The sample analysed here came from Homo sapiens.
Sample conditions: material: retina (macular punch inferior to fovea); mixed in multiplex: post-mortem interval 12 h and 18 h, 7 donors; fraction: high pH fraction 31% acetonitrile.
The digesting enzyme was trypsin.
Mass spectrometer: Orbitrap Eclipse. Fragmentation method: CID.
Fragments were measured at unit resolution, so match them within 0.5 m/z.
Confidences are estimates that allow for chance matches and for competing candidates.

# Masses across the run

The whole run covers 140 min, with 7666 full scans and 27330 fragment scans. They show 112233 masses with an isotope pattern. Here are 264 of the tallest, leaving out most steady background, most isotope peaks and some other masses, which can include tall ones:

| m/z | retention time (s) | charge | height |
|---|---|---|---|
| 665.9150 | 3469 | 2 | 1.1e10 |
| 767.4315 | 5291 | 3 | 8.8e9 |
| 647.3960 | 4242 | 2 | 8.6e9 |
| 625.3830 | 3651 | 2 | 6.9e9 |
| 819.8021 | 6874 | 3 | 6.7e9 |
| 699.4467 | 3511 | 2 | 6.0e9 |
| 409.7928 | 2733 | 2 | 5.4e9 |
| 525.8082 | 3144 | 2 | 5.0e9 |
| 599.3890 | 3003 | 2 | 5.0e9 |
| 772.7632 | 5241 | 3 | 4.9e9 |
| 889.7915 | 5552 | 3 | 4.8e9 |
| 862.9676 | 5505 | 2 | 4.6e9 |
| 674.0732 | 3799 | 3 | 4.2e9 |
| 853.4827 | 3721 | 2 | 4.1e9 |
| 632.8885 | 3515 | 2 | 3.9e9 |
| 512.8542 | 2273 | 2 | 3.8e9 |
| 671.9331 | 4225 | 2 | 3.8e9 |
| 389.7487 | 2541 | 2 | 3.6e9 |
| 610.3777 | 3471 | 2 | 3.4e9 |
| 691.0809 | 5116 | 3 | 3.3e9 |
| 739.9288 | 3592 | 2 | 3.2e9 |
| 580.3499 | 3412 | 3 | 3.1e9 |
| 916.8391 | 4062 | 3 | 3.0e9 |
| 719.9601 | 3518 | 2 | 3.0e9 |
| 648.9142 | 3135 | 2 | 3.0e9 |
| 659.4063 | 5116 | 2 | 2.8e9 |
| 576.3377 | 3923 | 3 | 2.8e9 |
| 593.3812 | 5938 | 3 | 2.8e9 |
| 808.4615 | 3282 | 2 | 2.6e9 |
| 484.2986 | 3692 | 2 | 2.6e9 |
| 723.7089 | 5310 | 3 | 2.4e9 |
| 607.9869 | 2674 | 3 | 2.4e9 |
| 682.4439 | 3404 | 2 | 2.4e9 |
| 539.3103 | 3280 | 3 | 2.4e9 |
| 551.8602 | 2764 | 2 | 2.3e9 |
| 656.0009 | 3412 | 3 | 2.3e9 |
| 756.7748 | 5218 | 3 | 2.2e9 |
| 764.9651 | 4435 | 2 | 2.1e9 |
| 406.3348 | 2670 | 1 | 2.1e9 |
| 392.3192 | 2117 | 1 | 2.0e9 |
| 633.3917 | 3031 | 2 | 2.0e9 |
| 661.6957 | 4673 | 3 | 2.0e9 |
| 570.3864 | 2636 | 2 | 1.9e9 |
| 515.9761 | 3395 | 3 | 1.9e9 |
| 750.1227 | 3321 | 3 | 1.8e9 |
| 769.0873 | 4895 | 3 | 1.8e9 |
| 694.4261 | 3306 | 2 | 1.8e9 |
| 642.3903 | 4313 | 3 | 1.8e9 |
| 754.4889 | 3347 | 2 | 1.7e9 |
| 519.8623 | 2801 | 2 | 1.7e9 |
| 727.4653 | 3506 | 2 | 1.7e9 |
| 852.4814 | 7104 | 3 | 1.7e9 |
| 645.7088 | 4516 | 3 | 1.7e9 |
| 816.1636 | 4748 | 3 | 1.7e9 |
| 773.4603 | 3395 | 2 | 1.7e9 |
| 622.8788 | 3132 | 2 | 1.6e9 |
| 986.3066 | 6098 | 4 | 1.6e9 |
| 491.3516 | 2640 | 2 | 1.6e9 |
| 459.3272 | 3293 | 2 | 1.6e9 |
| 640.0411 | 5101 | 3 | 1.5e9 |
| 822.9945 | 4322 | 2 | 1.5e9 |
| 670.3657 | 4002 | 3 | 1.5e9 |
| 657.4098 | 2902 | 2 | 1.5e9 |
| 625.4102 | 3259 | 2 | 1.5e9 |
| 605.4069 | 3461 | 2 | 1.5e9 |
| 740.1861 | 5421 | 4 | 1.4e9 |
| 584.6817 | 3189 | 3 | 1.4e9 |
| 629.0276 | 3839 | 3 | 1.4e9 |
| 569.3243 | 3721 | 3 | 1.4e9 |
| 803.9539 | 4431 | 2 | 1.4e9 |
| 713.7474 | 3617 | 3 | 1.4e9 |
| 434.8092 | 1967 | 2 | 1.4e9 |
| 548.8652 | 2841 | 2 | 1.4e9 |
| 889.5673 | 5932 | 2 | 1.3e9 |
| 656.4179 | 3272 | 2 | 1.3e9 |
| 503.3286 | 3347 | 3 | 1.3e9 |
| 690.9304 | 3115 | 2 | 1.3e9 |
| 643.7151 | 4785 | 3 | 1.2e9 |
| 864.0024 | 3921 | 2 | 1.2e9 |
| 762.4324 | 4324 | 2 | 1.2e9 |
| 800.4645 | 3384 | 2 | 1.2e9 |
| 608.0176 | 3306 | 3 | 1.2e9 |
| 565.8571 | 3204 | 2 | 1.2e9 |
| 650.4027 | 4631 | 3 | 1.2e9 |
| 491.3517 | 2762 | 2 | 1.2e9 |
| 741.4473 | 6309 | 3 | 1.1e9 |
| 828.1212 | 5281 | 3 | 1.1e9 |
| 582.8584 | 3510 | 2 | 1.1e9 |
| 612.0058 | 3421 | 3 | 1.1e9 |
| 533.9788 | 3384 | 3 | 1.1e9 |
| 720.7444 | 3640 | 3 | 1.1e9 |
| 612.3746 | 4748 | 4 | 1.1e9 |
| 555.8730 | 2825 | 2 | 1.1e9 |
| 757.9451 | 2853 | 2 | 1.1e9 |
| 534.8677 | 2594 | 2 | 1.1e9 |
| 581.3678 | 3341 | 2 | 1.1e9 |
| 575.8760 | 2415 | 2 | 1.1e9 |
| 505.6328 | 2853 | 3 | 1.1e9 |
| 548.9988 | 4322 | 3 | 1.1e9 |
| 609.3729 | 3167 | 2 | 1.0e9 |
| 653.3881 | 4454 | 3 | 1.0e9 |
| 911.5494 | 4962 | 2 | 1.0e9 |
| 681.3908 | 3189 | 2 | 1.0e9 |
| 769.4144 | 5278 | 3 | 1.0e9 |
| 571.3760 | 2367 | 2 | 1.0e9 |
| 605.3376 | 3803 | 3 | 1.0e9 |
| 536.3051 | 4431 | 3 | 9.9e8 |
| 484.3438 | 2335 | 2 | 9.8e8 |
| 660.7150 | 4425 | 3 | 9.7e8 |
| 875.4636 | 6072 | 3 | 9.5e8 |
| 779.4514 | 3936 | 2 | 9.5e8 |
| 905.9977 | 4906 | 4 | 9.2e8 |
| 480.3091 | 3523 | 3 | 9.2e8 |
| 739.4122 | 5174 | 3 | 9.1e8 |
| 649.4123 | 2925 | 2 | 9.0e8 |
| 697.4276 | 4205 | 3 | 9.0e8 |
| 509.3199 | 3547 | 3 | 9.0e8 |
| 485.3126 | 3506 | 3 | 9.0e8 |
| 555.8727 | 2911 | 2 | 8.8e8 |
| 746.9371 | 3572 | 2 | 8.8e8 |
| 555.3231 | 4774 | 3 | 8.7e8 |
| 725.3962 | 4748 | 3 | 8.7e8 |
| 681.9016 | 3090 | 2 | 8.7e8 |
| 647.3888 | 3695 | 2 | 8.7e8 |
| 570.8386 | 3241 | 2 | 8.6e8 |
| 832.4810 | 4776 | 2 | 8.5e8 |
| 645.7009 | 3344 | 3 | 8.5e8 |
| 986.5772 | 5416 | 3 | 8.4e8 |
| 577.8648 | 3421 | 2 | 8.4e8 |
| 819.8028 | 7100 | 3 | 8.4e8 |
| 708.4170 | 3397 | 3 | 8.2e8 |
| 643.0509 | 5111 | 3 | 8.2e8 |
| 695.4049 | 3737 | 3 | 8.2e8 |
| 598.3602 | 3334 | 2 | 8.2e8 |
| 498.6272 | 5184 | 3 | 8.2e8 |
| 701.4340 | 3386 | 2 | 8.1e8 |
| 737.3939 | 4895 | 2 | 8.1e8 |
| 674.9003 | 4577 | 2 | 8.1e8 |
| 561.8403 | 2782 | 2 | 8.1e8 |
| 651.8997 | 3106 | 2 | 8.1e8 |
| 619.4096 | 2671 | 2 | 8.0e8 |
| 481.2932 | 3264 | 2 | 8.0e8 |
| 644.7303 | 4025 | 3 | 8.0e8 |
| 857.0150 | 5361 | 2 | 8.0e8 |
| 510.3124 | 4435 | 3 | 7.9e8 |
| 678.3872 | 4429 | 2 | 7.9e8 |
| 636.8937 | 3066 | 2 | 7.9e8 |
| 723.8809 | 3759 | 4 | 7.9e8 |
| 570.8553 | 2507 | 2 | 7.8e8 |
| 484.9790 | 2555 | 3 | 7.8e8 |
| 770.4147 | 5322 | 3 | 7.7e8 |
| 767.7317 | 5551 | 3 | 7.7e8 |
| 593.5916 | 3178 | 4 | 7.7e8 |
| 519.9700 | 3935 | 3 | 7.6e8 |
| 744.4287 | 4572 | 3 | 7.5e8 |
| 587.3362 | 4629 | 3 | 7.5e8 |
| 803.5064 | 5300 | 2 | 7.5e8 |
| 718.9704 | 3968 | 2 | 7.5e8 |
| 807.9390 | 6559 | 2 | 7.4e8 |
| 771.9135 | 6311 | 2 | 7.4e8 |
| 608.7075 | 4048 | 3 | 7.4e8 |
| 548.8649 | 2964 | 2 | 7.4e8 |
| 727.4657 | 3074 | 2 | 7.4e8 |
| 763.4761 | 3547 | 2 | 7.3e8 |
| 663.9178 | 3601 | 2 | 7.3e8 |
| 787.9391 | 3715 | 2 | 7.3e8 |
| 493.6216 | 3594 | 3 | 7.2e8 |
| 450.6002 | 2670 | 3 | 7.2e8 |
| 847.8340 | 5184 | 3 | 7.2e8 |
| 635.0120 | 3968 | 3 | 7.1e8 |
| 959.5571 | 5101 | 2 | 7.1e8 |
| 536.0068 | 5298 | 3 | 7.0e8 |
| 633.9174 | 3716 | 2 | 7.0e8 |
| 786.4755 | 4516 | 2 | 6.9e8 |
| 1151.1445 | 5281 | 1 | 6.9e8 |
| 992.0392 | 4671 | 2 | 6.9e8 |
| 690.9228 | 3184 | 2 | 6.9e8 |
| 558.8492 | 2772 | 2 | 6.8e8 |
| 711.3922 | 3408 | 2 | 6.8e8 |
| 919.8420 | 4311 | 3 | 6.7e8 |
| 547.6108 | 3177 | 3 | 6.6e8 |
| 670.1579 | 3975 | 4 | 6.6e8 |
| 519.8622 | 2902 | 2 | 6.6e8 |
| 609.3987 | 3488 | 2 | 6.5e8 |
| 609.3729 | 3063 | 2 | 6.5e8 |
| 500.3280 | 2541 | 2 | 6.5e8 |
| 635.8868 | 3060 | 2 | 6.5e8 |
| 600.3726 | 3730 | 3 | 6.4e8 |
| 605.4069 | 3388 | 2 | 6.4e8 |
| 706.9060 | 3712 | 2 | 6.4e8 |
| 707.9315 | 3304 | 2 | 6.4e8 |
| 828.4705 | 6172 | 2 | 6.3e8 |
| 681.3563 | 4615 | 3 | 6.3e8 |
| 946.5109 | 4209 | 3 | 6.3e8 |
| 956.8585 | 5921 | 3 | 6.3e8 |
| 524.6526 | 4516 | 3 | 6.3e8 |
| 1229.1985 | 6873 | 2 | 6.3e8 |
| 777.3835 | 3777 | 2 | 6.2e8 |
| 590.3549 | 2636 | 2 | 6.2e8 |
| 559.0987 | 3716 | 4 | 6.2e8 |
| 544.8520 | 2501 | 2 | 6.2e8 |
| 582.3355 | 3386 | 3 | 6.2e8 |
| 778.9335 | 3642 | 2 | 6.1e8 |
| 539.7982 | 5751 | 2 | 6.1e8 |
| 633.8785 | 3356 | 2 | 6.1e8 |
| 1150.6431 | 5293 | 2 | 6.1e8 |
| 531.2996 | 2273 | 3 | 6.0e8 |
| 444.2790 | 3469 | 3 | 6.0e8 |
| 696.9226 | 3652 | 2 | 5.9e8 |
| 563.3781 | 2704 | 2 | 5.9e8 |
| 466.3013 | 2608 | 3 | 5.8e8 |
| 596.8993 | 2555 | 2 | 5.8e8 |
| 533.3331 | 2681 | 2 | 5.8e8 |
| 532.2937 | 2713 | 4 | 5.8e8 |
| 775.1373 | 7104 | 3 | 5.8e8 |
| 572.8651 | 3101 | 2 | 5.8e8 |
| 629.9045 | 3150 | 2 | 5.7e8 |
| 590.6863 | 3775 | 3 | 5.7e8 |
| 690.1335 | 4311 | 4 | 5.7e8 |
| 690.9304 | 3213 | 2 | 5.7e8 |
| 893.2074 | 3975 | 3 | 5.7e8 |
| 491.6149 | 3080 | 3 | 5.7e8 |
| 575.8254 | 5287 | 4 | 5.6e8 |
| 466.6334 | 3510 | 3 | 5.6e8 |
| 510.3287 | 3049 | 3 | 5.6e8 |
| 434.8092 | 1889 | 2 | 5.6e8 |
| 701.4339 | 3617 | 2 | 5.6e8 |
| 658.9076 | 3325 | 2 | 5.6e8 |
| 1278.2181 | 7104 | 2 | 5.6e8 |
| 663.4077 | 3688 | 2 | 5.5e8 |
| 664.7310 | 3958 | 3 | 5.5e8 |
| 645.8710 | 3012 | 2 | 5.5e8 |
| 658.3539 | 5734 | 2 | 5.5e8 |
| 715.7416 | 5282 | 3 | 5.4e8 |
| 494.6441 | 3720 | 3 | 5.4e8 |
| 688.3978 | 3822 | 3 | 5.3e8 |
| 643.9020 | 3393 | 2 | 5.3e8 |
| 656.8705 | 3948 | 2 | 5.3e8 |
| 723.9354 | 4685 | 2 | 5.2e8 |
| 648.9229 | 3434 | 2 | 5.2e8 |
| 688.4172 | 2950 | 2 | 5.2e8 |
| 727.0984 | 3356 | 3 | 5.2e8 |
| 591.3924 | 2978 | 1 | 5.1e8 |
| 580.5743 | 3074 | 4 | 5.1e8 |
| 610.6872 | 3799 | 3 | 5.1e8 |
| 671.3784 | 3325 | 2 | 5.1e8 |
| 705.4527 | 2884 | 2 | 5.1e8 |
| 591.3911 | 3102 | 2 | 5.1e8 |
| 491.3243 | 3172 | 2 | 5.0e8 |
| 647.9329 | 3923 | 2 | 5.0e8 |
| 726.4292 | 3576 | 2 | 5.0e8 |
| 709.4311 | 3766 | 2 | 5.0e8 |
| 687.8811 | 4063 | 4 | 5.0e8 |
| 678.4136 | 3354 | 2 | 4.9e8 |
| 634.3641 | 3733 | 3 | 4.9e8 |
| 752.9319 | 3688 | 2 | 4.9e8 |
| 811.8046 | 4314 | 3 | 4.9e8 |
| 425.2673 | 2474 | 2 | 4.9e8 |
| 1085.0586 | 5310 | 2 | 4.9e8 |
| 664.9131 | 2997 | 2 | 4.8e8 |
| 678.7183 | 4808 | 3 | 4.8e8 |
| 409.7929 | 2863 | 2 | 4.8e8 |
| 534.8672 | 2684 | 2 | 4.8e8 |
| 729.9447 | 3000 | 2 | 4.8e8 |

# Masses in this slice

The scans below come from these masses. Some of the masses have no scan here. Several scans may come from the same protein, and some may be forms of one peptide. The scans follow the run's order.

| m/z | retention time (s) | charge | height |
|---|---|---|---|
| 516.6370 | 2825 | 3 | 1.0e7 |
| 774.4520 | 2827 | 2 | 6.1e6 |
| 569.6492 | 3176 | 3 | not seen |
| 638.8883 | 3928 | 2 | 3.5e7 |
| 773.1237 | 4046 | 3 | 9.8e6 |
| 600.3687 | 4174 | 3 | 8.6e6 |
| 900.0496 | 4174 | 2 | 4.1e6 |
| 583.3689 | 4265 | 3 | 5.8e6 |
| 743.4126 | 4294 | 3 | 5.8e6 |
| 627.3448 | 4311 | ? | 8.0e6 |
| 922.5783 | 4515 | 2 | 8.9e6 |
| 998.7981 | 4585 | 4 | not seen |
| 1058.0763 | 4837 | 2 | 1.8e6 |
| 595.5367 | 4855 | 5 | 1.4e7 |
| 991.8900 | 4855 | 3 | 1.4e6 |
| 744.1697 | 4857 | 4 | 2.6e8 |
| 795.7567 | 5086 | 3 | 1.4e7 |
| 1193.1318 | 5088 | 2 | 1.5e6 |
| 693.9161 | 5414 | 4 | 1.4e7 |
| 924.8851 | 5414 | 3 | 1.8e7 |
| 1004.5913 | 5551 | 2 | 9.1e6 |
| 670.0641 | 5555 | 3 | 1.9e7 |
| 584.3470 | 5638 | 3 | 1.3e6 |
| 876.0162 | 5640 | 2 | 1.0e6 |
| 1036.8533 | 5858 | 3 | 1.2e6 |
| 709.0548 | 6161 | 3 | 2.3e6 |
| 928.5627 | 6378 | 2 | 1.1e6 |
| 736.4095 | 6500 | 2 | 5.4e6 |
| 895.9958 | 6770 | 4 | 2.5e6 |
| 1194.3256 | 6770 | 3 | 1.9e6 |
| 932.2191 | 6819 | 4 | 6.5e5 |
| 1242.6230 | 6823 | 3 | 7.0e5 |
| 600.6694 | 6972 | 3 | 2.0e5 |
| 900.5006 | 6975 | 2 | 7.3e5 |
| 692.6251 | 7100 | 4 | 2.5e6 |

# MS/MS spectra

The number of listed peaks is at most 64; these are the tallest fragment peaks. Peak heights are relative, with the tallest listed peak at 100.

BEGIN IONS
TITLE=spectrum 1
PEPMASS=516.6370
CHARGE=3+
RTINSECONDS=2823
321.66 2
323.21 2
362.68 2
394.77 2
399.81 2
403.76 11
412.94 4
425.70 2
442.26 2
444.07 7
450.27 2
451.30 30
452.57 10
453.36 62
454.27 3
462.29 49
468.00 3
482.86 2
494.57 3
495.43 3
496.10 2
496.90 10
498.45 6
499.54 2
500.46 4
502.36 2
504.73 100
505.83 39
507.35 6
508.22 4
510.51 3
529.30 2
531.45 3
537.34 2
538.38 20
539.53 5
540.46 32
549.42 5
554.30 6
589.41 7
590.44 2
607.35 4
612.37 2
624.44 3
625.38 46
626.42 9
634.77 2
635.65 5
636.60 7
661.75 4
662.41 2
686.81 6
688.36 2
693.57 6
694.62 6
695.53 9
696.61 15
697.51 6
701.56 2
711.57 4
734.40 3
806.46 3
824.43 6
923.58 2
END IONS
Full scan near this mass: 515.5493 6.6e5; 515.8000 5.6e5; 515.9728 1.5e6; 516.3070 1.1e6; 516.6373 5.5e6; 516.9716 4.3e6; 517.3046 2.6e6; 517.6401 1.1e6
Best candidate: [+304.2071]-MLSSTVSSK[+304.2071] 99%
From: Phosphopentomutase (PGM2, Q96G03)
Marked peaks:
- b5-H2O++, 403.76
- y1, 451.30
- b6-H2O++, 453.36
- b6++, 462.29
- b7-H2O++, 496.90
- y7++, 500.46
- y2, 538.38
- y2 iso1, 539.53
- b8-H2O++, 540.46
- y3-H2O, 607.35
- y3, 625.38
- y3 iso1, 626.42
- b5-H2O, 806.46
- b5, 824.43

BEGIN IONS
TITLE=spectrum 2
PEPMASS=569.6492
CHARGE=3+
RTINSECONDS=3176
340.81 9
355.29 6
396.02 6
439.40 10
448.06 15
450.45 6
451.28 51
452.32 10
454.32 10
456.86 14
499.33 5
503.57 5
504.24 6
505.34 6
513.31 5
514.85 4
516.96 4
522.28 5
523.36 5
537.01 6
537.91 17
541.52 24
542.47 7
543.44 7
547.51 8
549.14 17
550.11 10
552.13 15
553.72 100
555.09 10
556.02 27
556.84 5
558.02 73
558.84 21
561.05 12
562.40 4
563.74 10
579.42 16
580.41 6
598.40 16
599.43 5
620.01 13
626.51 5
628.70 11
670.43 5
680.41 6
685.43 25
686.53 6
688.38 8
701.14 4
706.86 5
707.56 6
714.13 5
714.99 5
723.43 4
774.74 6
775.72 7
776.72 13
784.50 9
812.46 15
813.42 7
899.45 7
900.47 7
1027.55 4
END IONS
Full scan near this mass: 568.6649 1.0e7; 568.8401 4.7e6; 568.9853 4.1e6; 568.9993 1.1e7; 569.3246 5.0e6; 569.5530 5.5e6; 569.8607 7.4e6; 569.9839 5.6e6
Best candidate: [+304.2071]-SSFWSQTQK[+304.2071] 98%
From: ABC-type organic anion transporter ABCA8 (ABCA8, O94911)
Marked peaks:
- y3++, 340.81
- y5-H2O++, 439.40
- b5++, 450.45
- y1 or a2, 451.28
- y6++, 541.52
- b7-H2O++, 556.02
- y2-NH3, 562.40
- p-H2O+++, 563.74
- y2, 579.42
- y2 iso1, 580.41
- a3, 598.40
- b8-H2O++, 620.01
- b3, 626.51
- b8++, 628.70
- y3, 680.41
- b4, 812.46
- b4 iso1, 813.42
- b5, 899.45
- b6, 1027.55

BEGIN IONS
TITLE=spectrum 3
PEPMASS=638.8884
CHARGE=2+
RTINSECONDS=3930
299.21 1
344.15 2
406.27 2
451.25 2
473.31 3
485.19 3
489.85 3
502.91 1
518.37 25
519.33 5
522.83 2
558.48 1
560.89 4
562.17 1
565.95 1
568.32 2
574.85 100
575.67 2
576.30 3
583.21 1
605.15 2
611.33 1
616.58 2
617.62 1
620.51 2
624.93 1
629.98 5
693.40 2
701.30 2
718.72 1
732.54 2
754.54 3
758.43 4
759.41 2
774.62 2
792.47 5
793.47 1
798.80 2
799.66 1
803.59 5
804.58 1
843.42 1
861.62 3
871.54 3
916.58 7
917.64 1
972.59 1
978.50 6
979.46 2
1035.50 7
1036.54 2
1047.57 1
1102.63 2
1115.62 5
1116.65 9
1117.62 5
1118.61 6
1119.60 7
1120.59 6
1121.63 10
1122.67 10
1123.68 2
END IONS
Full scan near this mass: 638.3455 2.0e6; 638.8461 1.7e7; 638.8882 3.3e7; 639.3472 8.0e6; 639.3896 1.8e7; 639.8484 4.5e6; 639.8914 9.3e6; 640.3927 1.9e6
Best candidate: [+304.2071]-TIGGVALWR 90%
From: ABC-type organic anion transporter ABCA8 (ABCA8, O94911)
Marked peaks:
- b1, 406.27
- b2, 519.33
- b3, 576.30
- p-H2O++, 629.98
- b5, 732.54
- y7, 758.43
- y7 iso1, 759.41
- b6, 803.59
- b6 iso1, 804.58
- y8, 871.54
- b7, 916.58
- b7 iso1, 917.64
- b8, 1102.63

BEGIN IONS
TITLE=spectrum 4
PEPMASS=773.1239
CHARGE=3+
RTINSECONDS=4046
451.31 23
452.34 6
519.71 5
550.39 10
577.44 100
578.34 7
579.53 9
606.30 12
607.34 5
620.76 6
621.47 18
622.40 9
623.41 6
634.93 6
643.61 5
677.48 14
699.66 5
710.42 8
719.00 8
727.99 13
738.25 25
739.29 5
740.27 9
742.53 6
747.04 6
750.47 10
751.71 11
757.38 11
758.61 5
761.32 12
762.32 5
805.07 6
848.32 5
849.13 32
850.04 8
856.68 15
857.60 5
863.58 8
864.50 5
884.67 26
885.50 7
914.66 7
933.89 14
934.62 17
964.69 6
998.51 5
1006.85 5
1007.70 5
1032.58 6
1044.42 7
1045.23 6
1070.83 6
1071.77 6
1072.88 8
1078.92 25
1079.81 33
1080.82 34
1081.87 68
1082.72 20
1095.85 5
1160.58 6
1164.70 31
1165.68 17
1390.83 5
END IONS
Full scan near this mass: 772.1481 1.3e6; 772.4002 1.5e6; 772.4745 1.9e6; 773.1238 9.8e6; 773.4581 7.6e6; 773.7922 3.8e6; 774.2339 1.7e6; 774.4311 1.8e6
Best candidate: [+304.2071]-WDK[+304.2071]N[+0.9840]SLTLEAVK[+304.2071] 99%
From: Phosphopentomutase (PGM2, Q96G03)
Marked peaks:
- y1, 451.31
- y1 iso1, 452.34
- y2, 550.39
- b4++, 577.44
- b2, 606.30
- b2 iso1, 607.34
- y3, 621.47
- y3 iso1, 622.40
- b6++, 677.48
- b7-H2O++, 719.00
- b7++, 727.99
- y4, 750.47
- b9++, 849.13
- y10++, 856.68
- y5, 863.58
- y5 iso1, 864.50
- b10++, 884.67
- b11++, 933.89
- y6, 964.69
- y8, 1164.70
- y8 iso1, 1165.68

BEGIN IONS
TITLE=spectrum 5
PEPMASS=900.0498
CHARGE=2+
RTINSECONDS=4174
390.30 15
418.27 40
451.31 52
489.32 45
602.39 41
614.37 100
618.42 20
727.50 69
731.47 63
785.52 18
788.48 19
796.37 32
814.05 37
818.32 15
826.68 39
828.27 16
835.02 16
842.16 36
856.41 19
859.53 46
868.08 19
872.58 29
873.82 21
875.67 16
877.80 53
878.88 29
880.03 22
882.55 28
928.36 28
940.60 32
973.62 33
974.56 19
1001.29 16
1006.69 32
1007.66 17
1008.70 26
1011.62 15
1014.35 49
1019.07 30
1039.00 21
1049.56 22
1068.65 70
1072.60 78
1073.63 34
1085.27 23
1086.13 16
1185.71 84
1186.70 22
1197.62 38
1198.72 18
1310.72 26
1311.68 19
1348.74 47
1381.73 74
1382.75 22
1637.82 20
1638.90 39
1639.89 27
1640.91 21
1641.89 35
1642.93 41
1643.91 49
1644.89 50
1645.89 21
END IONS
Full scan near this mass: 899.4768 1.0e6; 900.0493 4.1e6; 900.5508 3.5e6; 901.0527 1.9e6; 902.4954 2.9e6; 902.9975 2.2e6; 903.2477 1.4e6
Best candidate: [+304.2071]-IALEGANVIYK[+304.2071] 99%
From: TATA box-binding protein-like 1 (TBPL1, P62380)
Marked peaks:
- a1, 390.30
- b1, 418.27
- y1, 451.31
- b2, 489.32
- b3, 602.39
- y2, 614.37
- y3, 727.50
- b4, 731.47
- b5, 788.48
- y4, 826.68
- b6, 859.53
- y5, 940.60
- b7, 973.62
- b7 iso1, 974.56
- y6, 1011.62
- y7, 1068.65
- b8, 1072.60
- b8 iso1, 1073.63
- b9, 1185.71
- b9 iso1, 1186.70
- y8, 1197.62
- y8 iso1, 1198.72
- y9, 1310.72
- y9 iso1, 1311.68
- b10, 1348.74
- y10, 1381.73
- y10 iso1, 1382.75

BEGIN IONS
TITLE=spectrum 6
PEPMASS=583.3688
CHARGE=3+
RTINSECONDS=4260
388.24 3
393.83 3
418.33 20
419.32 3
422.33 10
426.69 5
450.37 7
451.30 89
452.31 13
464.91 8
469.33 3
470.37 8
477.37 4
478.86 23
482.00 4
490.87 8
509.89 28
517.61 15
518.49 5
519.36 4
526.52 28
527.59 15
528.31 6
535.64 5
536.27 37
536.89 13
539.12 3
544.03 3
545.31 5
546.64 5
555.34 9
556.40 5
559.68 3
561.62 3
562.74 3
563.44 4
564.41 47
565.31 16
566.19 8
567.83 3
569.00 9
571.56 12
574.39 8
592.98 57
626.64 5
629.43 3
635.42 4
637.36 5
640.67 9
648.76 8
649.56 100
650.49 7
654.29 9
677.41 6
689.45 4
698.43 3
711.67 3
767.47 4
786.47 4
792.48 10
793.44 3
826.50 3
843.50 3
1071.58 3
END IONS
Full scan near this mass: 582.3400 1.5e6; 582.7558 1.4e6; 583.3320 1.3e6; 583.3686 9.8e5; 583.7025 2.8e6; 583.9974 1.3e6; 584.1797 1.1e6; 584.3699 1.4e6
Best candidate: [+304.2071]-IPN[+0.9840]RGIDLLK[+304.2071] 95%
From: Matrin-3 (MATR3, P43243)
Marked peaks:
- b1, 418.33
- b1 iso1, 419.32
- b5++, 422.33
- y1, 451.30
- y1 iso1, 452.31
- b6++, 478.86
- y6++, 482.00
- b7++, 536.27
- y2, 564.41
- y2 iso1, 565.31
- b8++, 592.98
- b9-H2O++, 640.67
- b9++, 649.56
- y3, 677.41
- b4, 786.47
- y4, 792.48
- y4 iso1, 793.44
- b5, 843.50
- b7, 1071.58

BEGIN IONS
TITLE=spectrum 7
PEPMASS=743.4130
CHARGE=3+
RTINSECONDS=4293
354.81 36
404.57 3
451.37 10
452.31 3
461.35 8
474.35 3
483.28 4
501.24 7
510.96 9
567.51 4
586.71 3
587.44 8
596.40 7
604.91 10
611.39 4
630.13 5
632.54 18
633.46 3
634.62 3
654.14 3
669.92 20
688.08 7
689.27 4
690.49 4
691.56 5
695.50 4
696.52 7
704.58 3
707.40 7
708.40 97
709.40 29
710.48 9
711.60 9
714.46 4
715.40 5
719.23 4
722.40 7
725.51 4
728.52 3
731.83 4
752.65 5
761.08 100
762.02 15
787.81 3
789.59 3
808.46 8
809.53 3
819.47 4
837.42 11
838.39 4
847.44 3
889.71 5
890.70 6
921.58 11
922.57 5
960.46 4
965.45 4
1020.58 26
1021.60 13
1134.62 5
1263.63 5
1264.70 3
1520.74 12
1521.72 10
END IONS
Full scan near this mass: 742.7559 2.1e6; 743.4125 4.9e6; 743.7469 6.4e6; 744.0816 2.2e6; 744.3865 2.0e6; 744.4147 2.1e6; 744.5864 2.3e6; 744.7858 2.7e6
Best candidate: [+304.2071]-VYQLLVNEQEPC[+57.0215]K[+304.2071] 99%
From: Ubiquitin carboxyl-terminal hydrolase 47 (USP47, Q96K76)
Marked peaks:
- y3++, 354.81
- y1, 451.37
- y1 iso1, 452.31
- b5++, 461.35
- y5++, 483.28
- b6++, 510.96
- y7++, 604.91
- y2, 611.39
- b8++, 632.54
- b3, 695.50
- b9++, 696.52
- y3, 708.40
- y3 iso1, 709.40
- b10++, 761.08
- b4, 808.46
- y4-H2O, 819.47
- y4, 837.42
- y4 iso1, 838.39
- b5, 921.58
- b5 iso1, 922.57
- y5, 965.45
- b6, 1020.58
- b6 iso1, 1021.60
- b7, 1134.62
- b8, 1263.63
- b8 iso1, 1264.70
- b10, 1520.74
- b10 iso1, 1521.72

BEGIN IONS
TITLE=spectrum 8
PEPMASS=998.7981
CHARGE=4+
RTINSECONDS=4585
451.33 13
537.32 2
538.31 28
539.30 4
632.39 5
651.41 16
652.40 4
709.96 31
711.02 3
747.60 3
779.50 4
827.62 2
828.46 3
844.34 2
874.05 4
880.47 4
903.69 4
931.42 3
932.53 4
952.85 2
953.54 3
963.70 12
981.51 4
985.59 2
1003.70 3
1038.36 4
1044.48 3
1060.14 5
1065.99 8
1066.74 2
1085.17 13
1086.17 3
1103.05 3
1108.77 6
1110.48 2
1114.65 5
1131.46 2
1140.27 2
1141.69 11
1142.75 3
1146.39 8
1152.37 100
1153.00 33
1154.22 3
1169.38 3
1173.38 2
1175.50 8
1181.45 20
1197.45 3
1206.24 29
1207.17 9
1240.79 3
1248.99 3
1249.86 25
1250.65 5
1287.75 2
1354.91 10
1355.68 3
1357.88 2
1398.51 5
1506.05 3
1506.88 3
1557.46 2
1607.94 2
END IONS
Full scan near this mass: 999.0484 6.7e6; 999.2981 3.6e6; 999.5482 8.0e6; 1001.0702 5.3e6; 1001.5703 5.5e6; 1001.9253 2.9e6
Best candidate: [+304.2071]-VIDPVTGK[+304.2071]PC[+57.0215]AGTTYLESPLSSETTQLSK[+304.2071] 99%
From: Small ribosomal subunit protein uS17m (MRPS17, Q9Y2R5)
Marked peaks:
- y1, 451.33
- y2, 538.31
- y2 iso1, 539.30
- b3, 632.39
- y3, 651.41
- y3 iso1, 652.40
- b8++, 709.96
- y4, 779.50
- b5, 828.46
- b11++, 874.05
- y5, 880.47
- y6-H2O, 963.70
- y6, 981.51
- b14++, 1003.70
- y16++, 1044.48
- b15++, 1085.17
- y7, 1110.48
- b16++, 1141.69
- b17++, 1206.24
- b18++, 1249.86
- y21++, 1287.75
- b20++, 1354.91
- b21++, 1398.51

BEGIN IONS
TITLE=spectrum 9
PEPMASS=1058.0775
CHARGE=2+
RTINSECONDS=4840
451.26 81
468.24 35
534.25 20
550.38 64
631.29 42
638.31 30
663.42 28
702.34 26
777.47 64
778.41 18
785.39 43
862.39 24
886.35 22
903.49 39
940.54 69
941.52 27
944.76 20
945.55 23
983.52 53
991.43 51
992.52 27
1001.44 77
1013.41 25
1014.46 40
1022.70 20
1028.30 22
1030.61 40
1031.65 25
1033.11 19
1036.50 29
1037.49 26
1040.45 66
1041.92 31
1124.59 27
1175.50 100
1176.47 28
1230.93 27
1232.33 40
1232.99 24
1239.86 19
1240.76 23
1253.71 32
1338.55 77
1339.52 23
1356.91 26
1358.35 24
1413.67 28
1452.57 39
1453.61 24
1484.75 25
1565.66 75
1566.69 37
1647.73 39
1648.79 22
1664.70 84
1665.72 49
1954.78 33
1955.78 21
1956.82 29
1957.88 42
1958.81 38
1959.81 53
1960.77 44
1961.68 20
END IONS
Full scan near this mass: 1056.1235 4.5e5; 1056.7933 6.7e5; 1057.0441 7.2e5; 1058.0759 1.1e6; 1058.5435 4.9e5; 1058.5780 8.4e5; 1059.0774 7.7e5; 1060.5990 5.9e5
Best candidate: [+304.2071]-YYAC[+57.0215]EALYNIVK[+304.2071] 99%
From: Protein VAC14 homolog (VAC14, Q08AM6)
Marked peaks:
- y1, 451.26
- b1, 468.24
- y2, 550.38
- b2, 631.29
- y3, 663.42
- b3, 702.34
- y4, 777.47
- y4 iso1, 778.41
- b4, 862.39
- y5, 940.54
- y5 iso1, 941.52
- b5, 991.43
- b5 iso1, 992.52
- y6-NH3, 1036.50
- y7, 1124.59
- b7, 1175.50
- b7 iso1, 1176.47
- y8, 1253.71
- b8, 1338.55
- b8 iso1, 1339.52
- y9, 1413.67
- b9, 1452.57
- b9 iso1, 1453.61
- y10, 1484.75
- b10, 1565.66
- b10 iso1, 1566.69
- y11, 1647.73
- y11 iso1, 1648.79
- b11, 1664.70
- b11 iso1, 1665.72

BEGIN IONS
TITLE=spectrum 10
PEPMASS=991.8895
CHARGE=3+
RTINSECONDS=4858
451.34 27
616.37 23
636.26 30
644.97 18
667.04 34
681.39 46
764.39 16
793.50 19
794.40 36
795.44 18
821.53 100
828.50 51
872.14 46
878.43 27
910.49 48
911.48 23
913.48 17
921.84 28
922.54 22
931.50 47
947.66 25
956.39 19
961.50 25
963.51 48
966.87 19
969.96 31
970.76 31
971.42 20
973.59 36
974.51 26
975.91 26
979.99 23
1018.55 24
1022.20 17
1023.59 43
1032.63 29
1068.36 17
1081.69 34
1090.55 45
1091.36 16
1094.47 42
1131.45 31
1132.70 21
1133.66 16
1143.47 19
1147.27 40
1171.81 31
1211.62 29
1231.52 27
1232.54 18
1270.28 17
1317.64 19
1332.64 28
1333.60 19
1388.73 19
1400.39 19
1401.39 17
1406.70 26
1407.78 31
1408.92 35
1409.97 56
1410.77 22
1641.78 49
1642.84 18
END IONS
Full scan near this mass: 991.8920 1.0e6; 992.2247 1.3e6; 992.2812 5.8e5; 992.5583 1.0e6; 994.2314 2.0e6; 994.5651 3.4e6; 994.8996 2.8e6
Best candidate: [+304.2071]-LTLYDIAHTPGVAADLSHIETK[+304.2071] 99%
From: Malate dehydrogenase, mitochondrial (MDH2, P40926)
Marked peaks:
- y1, 451.34
- b8++, 616.37
- b9++, 667.04
- y3, 681.39
- b12++, 793.50
- y4, 794.40
- y13++, 821.53
- y14++, 872.14
- b5, 910.49
- b5 iso1, 911.48
- b15++, 921.84
- y5, 931.50
- y16++, 975.91
- y6, 1018.55
- b17++, 1022.20
- b6, 1023.59
- y17++, 1032.63
- b18++ or y18++, 1090.55
- b7, 1094.47
- y7, 1131.45
- b19++, 1147.27
- y19++, 1171.81
- b20++, 1211.62
- b8, 1231.52
- b8 iso1, 1232.54
- y9, 1317.64
- b9, 1332.64
- b9 iso1, 1333.60
- y10, 1388.73
- y13, 1641.78
- y13 iso1, 1642.84

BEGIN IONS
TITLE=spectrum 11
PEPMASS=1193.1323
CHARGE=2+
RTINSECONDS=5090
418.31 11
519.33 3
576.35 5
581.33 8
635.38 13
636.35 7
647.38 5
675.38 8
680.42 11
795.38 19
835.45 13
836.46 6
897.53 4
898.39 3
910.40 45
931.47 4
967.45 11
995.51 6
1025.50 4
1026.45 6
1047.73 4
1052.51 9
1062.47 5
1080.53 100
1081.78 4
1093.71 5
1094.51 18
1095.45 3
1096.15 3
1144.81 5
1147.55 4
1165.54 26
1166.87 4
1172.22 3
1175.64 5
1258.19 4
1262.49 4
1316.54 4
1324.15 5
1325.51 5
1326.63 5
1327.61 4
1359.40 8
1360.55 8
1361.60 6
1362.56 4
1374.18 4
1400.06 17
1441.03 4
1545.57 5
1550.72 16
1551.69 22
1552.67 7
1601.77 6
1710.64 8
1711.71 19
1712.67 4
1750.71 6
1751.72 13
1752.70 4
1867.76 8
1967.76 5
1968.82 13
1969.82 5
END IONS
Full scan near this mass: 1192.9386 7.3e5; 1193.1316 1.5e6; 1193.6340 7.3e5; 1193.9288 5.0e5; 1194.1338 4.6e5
Best candidate: [+304.2071]-LTGVC[+57.0215]PQSNVQFDFLTVR 90%
From: ABC-type organic anion transporter ABCA8 (ABCA8, O94911)
Marked peaks:
- b1, 418.31
- b2, 519.33
- b3, 576.35
- y5, 635.38
- a4, 647.38
- b4, 675.38
- b5, 835.45
- b5 iso1, 836.46
- y7, 897.53
- y8, 1025.50
- b8, 1147.55
- y11, 1325.51
- y11 iso1, 1326.63
- b10, 1360.55
- b10 iso1, 1361.60
- y13, 1550.72
- y14, 1710.64
- b13, 1750.71

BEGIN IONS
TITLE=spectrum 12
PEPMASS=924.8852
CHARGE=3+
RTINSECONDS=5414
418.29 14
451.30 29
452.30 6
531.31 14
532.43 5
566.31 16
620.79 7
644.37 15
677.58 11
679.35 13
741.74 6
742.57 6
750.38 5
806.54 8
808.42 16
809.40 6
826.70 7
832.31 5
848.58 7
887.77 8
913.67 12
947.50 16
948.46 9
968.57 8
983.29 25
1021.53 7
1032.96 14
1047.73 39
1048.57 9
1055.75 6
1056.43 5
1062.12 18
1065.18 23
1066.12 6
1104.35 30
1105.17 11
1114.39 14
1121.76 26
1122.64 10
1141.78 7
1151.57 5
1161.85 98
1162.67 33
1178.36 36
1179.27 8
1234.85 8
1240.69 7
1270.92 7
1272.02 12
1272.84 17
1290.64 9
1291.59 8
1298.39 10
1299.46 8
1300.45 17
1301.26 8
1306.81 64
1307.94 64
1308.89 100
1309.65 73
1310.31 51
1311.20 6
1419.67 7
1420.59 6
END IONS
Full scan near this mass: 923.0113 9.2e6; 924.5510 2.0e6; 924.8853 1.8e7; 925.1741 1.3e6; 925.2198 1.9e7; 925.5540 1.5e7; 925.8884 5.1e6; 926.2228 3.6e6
Best candidate: [+304.2071]-LILSTDTLEELK[+304.2071]EIDK[+304.2071] 99%
From: Ubiquinol-cytochrome c reductase complex assembly factor 2 (UQCC2, Q9BRT2)
Marked peaks:
- b1, 418.29
- y1, 451.30
- y1 iso1, 452.30
- b2, 531.31
- b2 iso1, 532.43
- y2, 566.31
- y5++, 620.79
- b3, 644.37
- y6++, 677.58
- y3, 679.35
- y8++, 806.54
- y4, 808.42
- y4 iso1, 809.40
- y10++, 913.67
- b6, 947.50
- b6 iso1, 948.46
- b12++, 983.29
- y12++, 1021.53
- b13++, 1047.73
- y13++, 1065.18
- b14++, 1104.35
- y14++, 1121.76
- b15++, 1161.85
- y15++, 1178.36
- y5, 1240.69
- b9, 1290.64
- b9 iso1, 1291.59
- b10, 1419.67
- b10 iso1, 1420.59

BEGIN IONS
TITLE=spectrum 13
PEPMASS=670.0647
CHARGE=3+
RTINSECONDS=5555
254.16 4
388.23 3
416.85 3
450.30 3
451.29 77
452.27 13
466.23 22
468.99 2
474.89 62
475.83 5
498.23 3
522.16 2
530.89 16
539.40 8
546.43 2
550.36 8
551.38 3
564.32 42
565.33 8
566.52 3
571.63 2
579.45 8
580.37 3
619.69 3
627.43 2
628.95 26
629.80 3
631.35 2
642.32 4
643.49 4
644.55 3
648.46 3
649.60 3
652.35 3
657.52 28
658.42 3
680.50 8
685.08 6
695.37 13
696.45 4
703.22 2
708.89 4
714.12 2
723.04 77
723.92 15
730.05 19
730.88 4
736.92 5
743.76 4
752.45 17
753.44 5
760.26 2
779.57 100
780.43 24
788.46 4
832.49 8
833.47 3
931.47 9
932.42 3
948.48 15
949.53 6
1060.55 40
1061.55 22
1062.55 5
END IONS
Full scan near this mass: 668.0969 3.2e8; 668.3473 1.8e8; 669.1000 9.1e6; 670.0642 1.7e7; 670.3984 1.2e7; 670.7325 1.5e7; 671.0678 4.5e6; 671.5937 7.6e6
Best candidate: [+304.2071]-VWLEVEPVGMLK[+304.2071] 99%
From: Cell surface glycoprotein MUC18 (MCAM, P43121)
Marked peaks:
- y1, 451.29
- y1 iso1, 452.27
- y6++, 474.89
- b6++, 530.89
- y7++, 539.40
- y2, 564.32
- y2 iso1, 565.33
- b7++, 579.45
- b8++, 628.95
- b9++, 657.52
- y3, 695.37
- y3 iso1, 696.45
- b10++, 723.04
- y4, 752.45
- y4 iso1, 753.44
- b11++, 779.57
- b4, 832.49
- b5, 931.47
- b5 iso1, 932.42
- y6, 948.48
- y6 iso1, 949.53
- b6, 1060.55
- b6 iso1, 1061.55

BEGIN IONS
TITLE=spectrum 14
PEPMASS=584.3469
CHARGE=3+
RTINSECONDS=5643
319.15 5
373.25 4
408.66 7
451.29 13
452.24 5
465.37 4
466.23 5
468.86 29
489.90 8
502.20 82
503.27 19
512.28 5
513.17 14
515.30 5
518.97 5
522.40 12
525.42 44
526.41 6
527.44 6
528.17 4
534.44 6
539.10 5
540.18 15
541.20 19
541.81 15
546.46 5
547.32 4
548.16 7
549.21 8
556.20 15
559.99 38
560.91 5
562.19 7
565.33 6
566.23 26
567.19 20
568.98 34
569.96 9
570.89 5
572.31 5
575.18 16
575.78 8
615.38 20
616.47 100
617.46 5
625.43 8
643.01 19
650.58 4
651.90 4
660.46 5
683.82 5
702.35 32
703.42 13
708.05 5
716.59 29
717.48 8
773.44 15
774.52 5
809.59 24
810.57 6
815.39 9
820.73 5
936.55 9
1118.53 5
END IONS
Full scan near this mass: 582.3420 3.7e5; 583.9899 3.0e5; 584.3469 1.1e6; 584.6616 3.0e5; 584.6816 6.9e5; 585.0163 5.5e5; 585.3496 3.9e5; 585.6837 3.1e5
Best candidate: [+304.2071]-ELLLYLSLPETR 99%
From: Alpha-1-syntrophin (SNTA1, Q13424)
Marked peaks:
- b5++, 468.86
- y8++, 489.90
- y4, 502.20
- y4 iso1, 503.27
- b6++, 525.42
- y9++, 546.46
- b7-H2O++, 559.99
- b7++, 568.98
- y5, 615.38
- b8-H2O++, 616.47
- b8++, 625.43
- b3, 660.46
- y6, 702.35
- y6 iso1, 703.42
- b4, 773.44
- b4 iso1, 774.52
- y7, 815.39
- b5, 936.55

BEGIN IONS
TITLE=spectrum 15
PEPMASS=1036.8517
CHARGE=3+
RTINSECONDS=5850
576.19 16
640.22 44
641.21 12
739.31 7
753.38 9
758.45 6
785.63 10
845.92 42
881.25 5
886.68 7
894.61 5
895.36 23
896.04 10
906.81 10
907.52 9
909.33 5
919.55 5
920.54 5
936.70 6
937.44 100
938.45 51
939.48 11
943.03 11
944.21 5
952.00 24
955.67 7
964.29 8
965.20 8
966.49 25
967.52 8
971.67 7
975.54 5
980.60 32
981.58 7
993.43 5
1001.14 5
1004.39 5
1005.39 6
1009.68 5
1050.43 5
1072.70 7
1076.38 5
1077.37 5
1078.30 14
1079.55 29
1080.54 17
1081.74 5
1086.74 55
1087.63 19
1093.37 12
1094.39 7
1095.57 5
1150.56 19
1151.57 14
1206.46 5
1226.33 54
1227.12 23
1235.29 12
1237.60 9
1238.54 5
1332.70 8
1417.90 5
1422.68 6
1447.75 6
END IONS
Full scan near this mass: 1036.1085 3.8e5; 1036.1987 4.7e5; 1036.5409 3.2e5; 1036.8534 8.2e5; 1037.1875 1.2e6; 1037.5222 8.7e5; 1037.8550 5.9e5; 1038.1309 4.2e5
Best candidate: [+304.2071]-TTFVNVIASGQFNEDMIPTVGFNM[+15.9949]R 90%
From: ADP-ribosylation factor-like protein 8A (ARL8A, Q96BM9)
Marked peaks:
- y5, 640.22
- y5 iso1, 641.21
- y6, 739.31
- b4, 753.38
- b12++, 785.63
- b14++, 906.81
- y8, 937.44
- y8 iso1, 938.45
- b15++, 964.29
- b6, 966.49
- b6 iso1, 967.52
- y9, 1050.43
- b7, 1079.55
- b7 iso1, 1080.54
- b17++, 1086.74
- b8, 1150.56
- b8 iso1, 1151.57
- b20-H2O++, 1226.33
- b20++, 1235.29
- b9, 1237.60
- b9 iso1, 1238.54
- b11, 1422.68

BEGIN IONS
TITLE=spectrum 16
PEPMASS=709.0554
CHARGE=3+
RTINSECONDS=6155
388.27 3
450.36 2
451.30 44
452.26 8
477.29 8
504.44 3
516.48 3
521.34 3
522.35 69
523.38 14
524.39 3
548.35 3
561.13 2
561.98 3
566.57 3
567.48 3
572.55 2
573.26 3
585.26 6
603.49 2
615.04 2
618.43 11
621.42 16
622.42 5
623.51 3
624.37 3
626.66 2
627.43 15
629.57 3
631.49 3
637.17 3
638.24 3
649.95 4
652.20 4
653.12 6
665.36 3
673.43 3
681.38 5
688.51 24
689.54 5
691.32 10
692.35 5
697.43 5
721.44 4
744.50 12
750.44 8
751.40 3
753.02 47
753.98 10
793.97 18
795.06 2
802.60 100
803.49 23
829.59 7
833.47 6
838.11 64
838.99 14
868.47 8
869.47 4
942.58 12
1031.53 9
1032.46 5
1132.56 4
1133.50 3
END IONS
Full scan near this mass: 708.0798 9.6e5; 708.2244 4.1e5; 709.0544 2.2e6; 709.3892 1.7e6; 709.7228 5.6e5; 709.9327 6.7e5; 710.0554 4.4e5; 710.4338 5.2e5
Best candidate: [+304.2071]-LCSLFYTNEEVAK[+304.2071] 99%
From: Matrin-3 (MATR3, P43243)
Marked peaks:
- y1, 451.30
- y1 iso1, 452.26
- b2, 521.34
- y2, 522.35
- y2 iso1, 523.38
- y3, 621.42
- y3 iso1, 622.42
- b9++, 688.51
- b4, 721.44
- y4, 750.44
- y4 iso1, 751.40
- b10++, 753.02
- b11++, 802.60
- b12++, 838.11
- b5, 868.47
- b5 iso1, 869.47
- b6, 1031.53
- b6 iso1, 1032.46
- b7, 1132.56
- b7 iso1, 1133.50

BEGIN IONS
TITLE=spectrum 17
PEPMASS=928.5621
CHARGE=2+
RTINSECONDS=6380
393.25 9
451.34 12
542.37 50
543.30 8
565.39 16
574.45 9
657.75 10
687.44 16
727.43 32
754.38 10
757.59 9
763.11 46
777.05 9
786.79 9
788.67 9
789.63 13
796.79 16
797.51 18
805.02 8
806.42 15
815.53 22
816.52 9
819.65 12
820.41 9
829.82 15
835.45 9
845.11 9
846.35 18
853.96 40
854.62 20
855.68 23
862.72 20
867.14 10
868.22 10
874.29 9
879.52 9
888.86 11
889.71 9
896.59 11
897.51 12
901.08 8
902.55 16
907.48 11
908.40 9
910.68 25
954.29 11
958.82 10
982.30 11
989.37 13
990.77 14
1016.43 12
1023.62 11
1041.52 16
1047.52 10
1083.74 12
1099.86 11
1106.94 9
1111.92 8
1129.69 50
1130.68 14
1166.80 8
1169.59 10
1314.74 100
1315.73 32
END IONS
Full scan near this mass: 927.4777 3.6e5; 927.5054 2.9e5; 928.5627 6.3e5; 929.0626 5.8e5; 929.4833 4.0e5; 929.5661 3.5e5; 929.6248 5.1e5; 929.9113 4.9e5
Best candidate: [+304.2071]-VAVLGASGGIGQPLSLL 99%
From: Malate dehydrogenase, mitochondrial (MDH2, P40926)
Marked peaks:
- y5, 542.37
- y5 iso1, 543.30
- b3, 574.45
- b4, 687.44
- y7, 727.43
- b6-H2O, 797.51
- b6, 815.53
- b6 iso1, 816.52
- y9-H2O, 879.52
- y9, 897.51
- b7, 902.55
- y11-H2O, 1023.62
- y11, 1041.52
- b10, 1129.69
- b10 iso1, 1130.68
- y13, 1169.59
- b12, 1314.74
- b12 iso1, 1315.73

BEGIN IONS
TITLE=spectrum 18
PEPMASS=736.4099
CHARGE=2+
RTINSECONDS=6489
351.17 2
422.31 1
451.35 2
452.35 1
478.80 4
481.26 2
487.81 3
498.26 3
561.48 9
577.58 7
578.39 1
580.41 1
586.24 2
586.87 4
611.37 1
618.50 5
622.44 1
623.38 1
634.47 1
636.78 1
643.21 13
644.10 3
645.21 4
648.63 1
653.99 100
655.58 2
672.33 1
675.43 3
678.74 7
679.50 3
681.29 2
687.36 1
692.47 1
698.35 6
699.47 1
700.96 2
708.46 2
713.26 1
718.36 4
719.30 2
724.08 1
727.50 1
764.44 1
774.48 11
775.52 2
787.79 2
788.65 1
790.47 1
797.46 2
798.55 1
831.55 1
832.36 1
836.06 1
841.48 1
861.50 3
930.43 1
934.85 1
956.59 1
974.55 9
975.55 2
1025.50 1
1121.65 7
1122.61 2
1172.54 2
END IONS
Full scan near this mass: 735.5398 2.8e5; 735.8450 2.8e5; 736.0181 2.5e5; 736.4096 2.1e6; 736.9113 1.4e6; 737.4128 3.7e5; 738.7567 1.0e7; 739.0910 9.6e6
Best candidate: [+304.2071]-QEIVSLFNAF 90%
From: ERO1-like protein alpha (ERO1A, Q96HE7)
Marked peaks:
- y4, 498.26
- b3, 675.43
- y6-NH3, 681.29
- y6, 698.35
- y6 iso1, 699.47
- b4, 774.48
- b4 iso1, 775.52
- b5, 861.50
- b6, 974.55
- b6 iso1, 975.55
- b7, 1121.65
- b7 iso1, 1122.61

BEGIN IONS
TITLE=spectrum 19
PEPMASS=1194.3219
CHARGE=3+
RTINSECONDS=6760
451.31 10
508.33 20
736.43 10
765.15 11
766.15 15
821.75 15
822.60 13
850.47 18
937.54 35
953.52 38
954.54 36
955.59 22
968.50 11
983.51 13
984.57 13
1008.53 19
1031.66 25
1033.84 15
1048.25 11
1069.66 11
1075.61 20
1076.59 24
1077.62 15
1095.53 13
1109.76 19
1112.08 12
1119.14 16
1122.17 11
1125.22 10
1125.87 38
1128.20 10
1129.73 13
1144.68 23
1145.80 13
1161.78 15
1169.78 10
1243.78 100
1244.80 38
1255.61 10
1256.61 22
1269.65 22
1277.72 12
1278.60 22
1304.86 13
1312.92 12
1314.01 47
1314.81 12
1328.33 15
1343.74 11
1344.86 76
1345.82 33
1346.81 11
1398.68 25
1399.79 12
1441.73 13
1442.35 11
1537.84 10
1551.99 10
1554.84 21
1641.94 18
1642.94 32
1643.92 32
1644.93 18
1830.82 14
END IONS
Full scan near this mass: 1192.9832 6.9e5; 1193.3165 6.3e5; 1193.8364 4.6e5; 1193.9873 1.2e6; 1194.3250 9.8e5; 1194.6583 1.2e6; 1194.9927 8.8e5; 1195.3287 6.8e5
Best candidate: [+304.2071]-VLSTLNVLVTPELLETGVEC[+57.0215]TASNDLGK[+304.2071] 99%
From: Cell surface glycoprotein MUC18 (MCAM, P43121)
Marked peaks:
- y1, 451.31
- y2, 508.33
- y4, 736.43
- y5, 850.47
- y6, 937.54
- y7, 1008.53
- b7, 1031.66
- b17-H2O++, 1033.84
- y8, 1109.76
- y18++, 1119.14
- b8, 1144.68
- b8 iso1, 1145.80
- y19++, 1169.78
- b9, 1243.78
- b9 iso1, 1244.80
- y9, 1269.65
- b22-H2O++, 1314.01
- b10, 1344.86
- b10 iso1, 1345.82
- y10, 1398.68
- y10 iso1, 1399.79
- y12, 1554.84

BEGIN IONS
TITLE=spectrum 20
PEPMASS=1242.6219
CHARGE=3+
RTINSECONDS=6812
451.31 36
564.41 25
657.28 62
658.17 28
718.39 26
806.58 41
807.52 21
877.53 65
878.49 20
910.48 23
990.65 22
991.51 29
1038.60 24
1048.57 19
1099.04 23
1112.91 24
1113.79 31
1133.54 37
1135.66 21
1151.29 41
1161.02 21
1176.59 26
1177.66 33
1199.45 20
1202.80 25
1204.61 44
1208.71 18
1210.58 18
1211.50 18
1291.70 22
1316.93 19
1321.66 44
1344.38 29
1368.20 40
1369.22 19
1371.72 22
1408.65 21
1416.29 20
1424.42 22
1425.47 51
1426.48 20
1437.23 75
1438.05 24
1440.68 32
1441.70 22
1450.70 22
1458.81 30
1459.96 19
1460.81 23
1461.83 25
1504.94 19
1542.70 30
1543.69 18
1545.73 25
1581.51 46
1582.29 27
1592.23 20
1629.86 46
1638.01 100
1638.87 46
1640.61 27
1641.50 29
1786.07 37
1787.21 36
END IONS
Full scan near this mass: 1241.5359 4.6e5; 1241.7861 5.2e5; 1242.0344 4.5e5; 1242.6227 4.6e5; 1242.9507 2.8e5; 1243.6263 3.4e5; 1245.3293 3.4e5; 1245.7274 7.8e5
Best candidate: [+304.2071]-GTGGVVTDFDGDGMLDLILSHGESMAQPLSVFR 90%
From: Cartilage acidic protein 1 (CRTAC1, Q9NQ79)
Marked peaks:
- y6, 718.39
- b8, 991.51
- y9, 1048.57
- y10, 1135.66
- y21++, 1151.29
- y22++, 1208.71
- y12, 1321.66
- y25++, 1368.20
- y26++ or b12, 1425.47
- b26++, 1440.68
- y13, 1458.81
- y13 iso1, 1459.96
- b27++, 1504.94
- y14, 1545.73

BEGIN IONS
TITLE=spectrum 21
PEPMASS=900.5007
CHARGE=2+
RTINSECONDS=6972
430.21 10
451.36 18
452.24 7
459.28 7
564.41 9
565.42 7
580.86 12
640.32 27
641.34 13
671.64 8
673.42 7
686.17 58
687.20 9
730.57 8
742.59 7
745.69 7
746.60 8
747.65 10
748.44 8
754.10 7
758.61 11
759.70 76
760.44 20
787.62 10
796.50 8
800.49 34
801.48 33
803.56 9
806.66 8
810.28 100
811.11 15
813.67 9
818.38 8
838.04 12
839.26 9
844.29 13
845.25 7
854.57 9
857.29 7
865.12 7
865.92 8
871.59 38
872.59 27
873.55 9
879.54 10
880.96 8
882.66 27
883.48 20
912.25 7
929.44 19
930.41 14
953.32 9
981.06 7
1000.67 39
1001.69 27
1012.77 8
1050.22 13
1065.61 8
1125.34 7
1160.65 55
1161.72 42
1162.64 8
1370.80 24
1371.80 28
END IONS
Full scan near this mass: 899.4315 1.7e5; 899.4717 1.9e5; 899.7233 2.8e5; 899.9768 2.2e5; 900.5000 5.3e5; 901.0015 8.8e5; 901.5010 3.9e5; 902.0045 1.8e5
Best candidate: [+304.2071]-LVQLIEC[+57.0215]PIFTY 85% / something else 15%
From: Protein VAC14 homolog (VAC14, Q08AM6)
Marked peaks:
- y3, 430.21
- y5, 640.32
- y5 iso1, 641.34
- a4, 730.57
- b4, 758.61
- y6, 800.49
- b5-NH3, 854.57
- b5, 871.59
- b5 iso1, 872.59
- y7, 929.44
- y7 iso1, 930.41
- b6, 1000.67
- b6 iso1, 1001.69
- b7, 1160.65
- b7 iso1, 1161.72
- b9, 1370.80

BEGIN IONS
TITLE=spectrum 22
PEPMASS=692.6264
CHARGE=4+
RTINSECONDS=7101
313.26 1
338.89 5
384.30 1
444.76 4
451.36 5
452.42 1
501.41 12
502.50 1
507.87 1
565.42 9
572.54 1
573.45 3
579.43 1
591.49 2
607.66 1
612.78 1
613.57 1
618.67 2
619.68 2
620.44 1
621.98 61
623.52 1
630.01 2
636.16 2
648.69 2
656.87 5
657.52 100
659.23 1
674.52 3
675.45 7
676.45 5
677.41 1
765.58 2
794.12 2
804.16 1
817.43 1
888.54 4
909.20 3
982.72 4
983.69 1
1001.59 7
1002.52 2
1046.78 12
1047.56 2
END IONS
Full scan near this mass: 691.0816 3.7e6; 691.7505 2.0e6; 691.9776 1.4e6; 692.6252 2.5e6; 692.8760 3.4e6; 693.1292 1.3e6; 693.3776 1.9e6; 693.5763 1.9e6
Best candidate: [+304.2071]-ELN[+0.9840]ELVSAIEEHFFQPQK[+304.2071] 15% / [+304.2071]-ELNELVSAIEEHFFQ[+0.9840]PQK[+304.2071] 15% / something else 70%
From: Phosphopentomutase (PGM2, Q96G03), if the peptide is right
Marked peaks, taking the likeliest candidate:
- y3++, 338.89
- y1, 451.36
- y1 iso1, 452.42
- y13+++, 621.98
- b13++, 909.20
- b14++, 982.72
- b15++, 1046.78

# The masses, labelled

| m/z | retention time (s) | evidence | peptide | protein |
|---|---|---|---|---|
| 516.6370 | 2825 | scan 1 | [+304.2071]-MLSSTVSSK[+304.2071] | PGM2 |
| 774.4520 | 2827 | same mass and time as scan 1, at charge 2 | [+304.2071]-MLSSTVSSK[+304.2071] | PGM2 |
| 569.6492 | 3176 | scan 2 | [+304.2071]-SSFWSQTQK[+304.2071] | ABCA8 |
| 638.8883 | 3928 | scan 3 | [+304.2071]-TIGGVALWR | ABCA8 |
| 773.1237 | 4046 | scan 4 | [+304.2071]-WDK[+304.2071]N[+0.9840]SLTLEAVK[+304.2071] | PGM2 |
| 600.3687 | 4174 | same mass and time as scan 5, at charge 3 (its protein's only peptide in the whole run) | [+304.2071]-IALEGANVIYK[+304.2071] | TBPL1 (rests on one peptide) |
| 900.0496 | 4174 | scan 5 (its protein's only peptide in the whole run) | [+304.2071]-IALEGANVIYK[+304.2071] | TBPL1 (rests on one peptide) |
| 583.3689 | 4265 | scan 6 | [+304.2071]-IPN[+0.9840]RGIDLLK[+304.2071] | MATR3 |
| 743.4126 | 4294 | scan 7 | [+304.2071]-VYQLLVNEQEPC[+57.0215]K[+304.2071] | USP47 |
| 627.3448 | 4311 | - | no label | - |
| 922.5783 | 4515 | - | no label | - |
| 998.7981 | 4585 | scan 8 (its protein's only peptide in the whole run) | [+304.2071]-VIDPVTGK[+304.2071]PC[+57.0215]AGTTYLESPLSSETTQLSK[+304.2071] | MRPS17 (rests on one peptide) |
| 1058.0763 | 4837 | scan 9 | [+304.2071]-YYAC[+57.0215]EALYNIVK[+304.2071] | VAC14 |
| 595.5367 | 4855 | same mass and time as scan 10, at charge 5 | [+304.2071]-LTLYDIAHTPGVAADLSHIETK[+304.2071] | MDH2 |
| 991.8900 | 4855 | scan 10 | [+304.2071]-LTLYDIAHTPGVAADLSHIETK[+304.2071] | MDH2 |
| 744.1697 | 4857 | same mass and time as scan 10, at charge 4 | [+304.2071]-LTLYDIAHTPGVAADLSHIETK[+304.2071] | MDH2 |
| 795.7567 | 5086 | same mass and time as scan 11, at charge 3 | [+304.2071]-LTGVC[+57.0215]PQSNVQFDFLTVR | ABCA8 |
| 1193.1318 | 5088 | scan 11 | [+304.2071]-LTGVC[+57.0215]PQSNVQFDFLTVR | ABCA8 |
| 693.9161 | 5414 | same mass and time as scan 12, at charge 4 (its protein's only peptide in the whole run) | [+304.2071]-LILSTDTLEELK[+304.2071]EIDK[+304.2071] | UQCC2 (rests on one peptide) |
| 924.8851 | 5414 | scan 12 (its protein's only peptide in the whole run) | [+304.2071]-LILSTDTLEELK[+304.2071]EIDK[+304.2071] | UQCC2 (rests on one peptide) |
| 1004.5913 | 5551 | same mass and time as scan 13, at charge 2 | [+304.2071]-VWLEVEPVGMLK[+304.2071] | MCAM |
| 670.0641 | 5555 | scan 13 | [+304.2071]-VWLEVEPVGMLK[+304.2071] | MCAM |
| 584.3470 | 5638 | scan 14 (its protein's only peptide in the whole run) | [+304.2071]-ELLLYLSLPETR | SNTA1 (rests on one peptide) |
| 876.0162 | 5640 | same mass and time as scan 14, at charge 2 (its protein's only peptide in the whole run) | [+304.2071]-ELLLYLSLPETR | SNTA1 (rests on one peptide) |
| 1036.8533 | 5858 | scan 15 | [+304.2071]-TTFVNVIASGQFNEDMIPTVGFNM[+15.9949]R | ARL8A |
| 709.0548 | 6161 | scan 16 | [+304.2071]-LCSLFYTNEEVAK[+304.2071] | MATR3 |
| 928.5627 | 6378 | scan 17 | [+304.2071]-VAVLGASGGIGQPLSLL | MDH2 |
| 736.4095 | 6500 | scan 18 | [+304.2071]-QEIVSLFNAF | ERO1A |
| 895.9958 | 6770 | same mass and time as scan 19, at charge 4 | [+304.2071]-VLSTLNVLVTPELLETGVEC[+57.0215]TASNDLGK[+304.2071] | MCAM |
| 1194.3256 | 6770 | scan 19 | [+304.2071]-VLSTLNVLVTPELLETGVEC[+57.0215]TASNDLGK[+304.2071] | MCAM |
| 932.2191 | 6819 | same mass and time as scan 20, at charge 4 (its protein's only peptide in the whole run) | [+304.2071]-GTGGVVTDFDGDGMLDLILSHGESMAQPLSVFR | CRTAC1 (rests on one peptide) |
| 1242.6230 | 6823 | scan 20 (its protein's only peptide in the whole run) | [+304.2071]-GTGGVVTDFDGDGMLDLILSHGESMAQPLSVFR | CRTAC1 (rests on one peptide) |
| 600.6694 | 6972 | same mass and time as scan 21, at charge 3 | [+304.2071]-LVQLIEC[+57.0215]PIFTY | VAC14 |
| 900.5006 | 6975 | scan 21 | [+304.2071]-LVQLIEC[+57.0215]PIFTY | VAC14 |
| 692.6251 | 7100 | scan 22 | [+304.2071]-ELN[+0.9840]ELVSAIEEHFFQPQK[+304.2071] (only a guess) | PGM2, if the peptide is right |

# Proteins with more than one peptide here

- Scans 1 and 4: 2 peptides of Phosphopentomutase (PGM2, Q96G03). These scans cover residues 25-36 and 374-382 of its 612 residues. Scan 22 may belong here too.
- Scans 2, 3 and 11: 3 peptides of ABC-type organic anion transporter ABCA8 (ABCA8, O94911). These scans cover residues 439-447, 559-576 and 834-842 of its 1621 residues.
- Scans 6 and 16: 2 peptides of Matrin-3 (MATR3, P43243). These scans cover residues 579-588 and 805-817 of its 847 residues.
- Scans 9 and 21: 2 peptides of Protein VAC14 homolog (VAC14, Q08AM6). These scans cover residues 111-122 and 668-679 of its 782 residues.
- Scans 10 and 17: 2 peptides of Malate dehydrogenase, mitochondrial (MDH2, P40926). These scans cover residues 27-43 and 53-74 of its 338 residues.
- Scans 13 and 19: 2 peptides of Cell surface glycoprotein MUC18 (MCAM, P43121). These scans cover residues 252-263 and 480-507 of its 646 residues.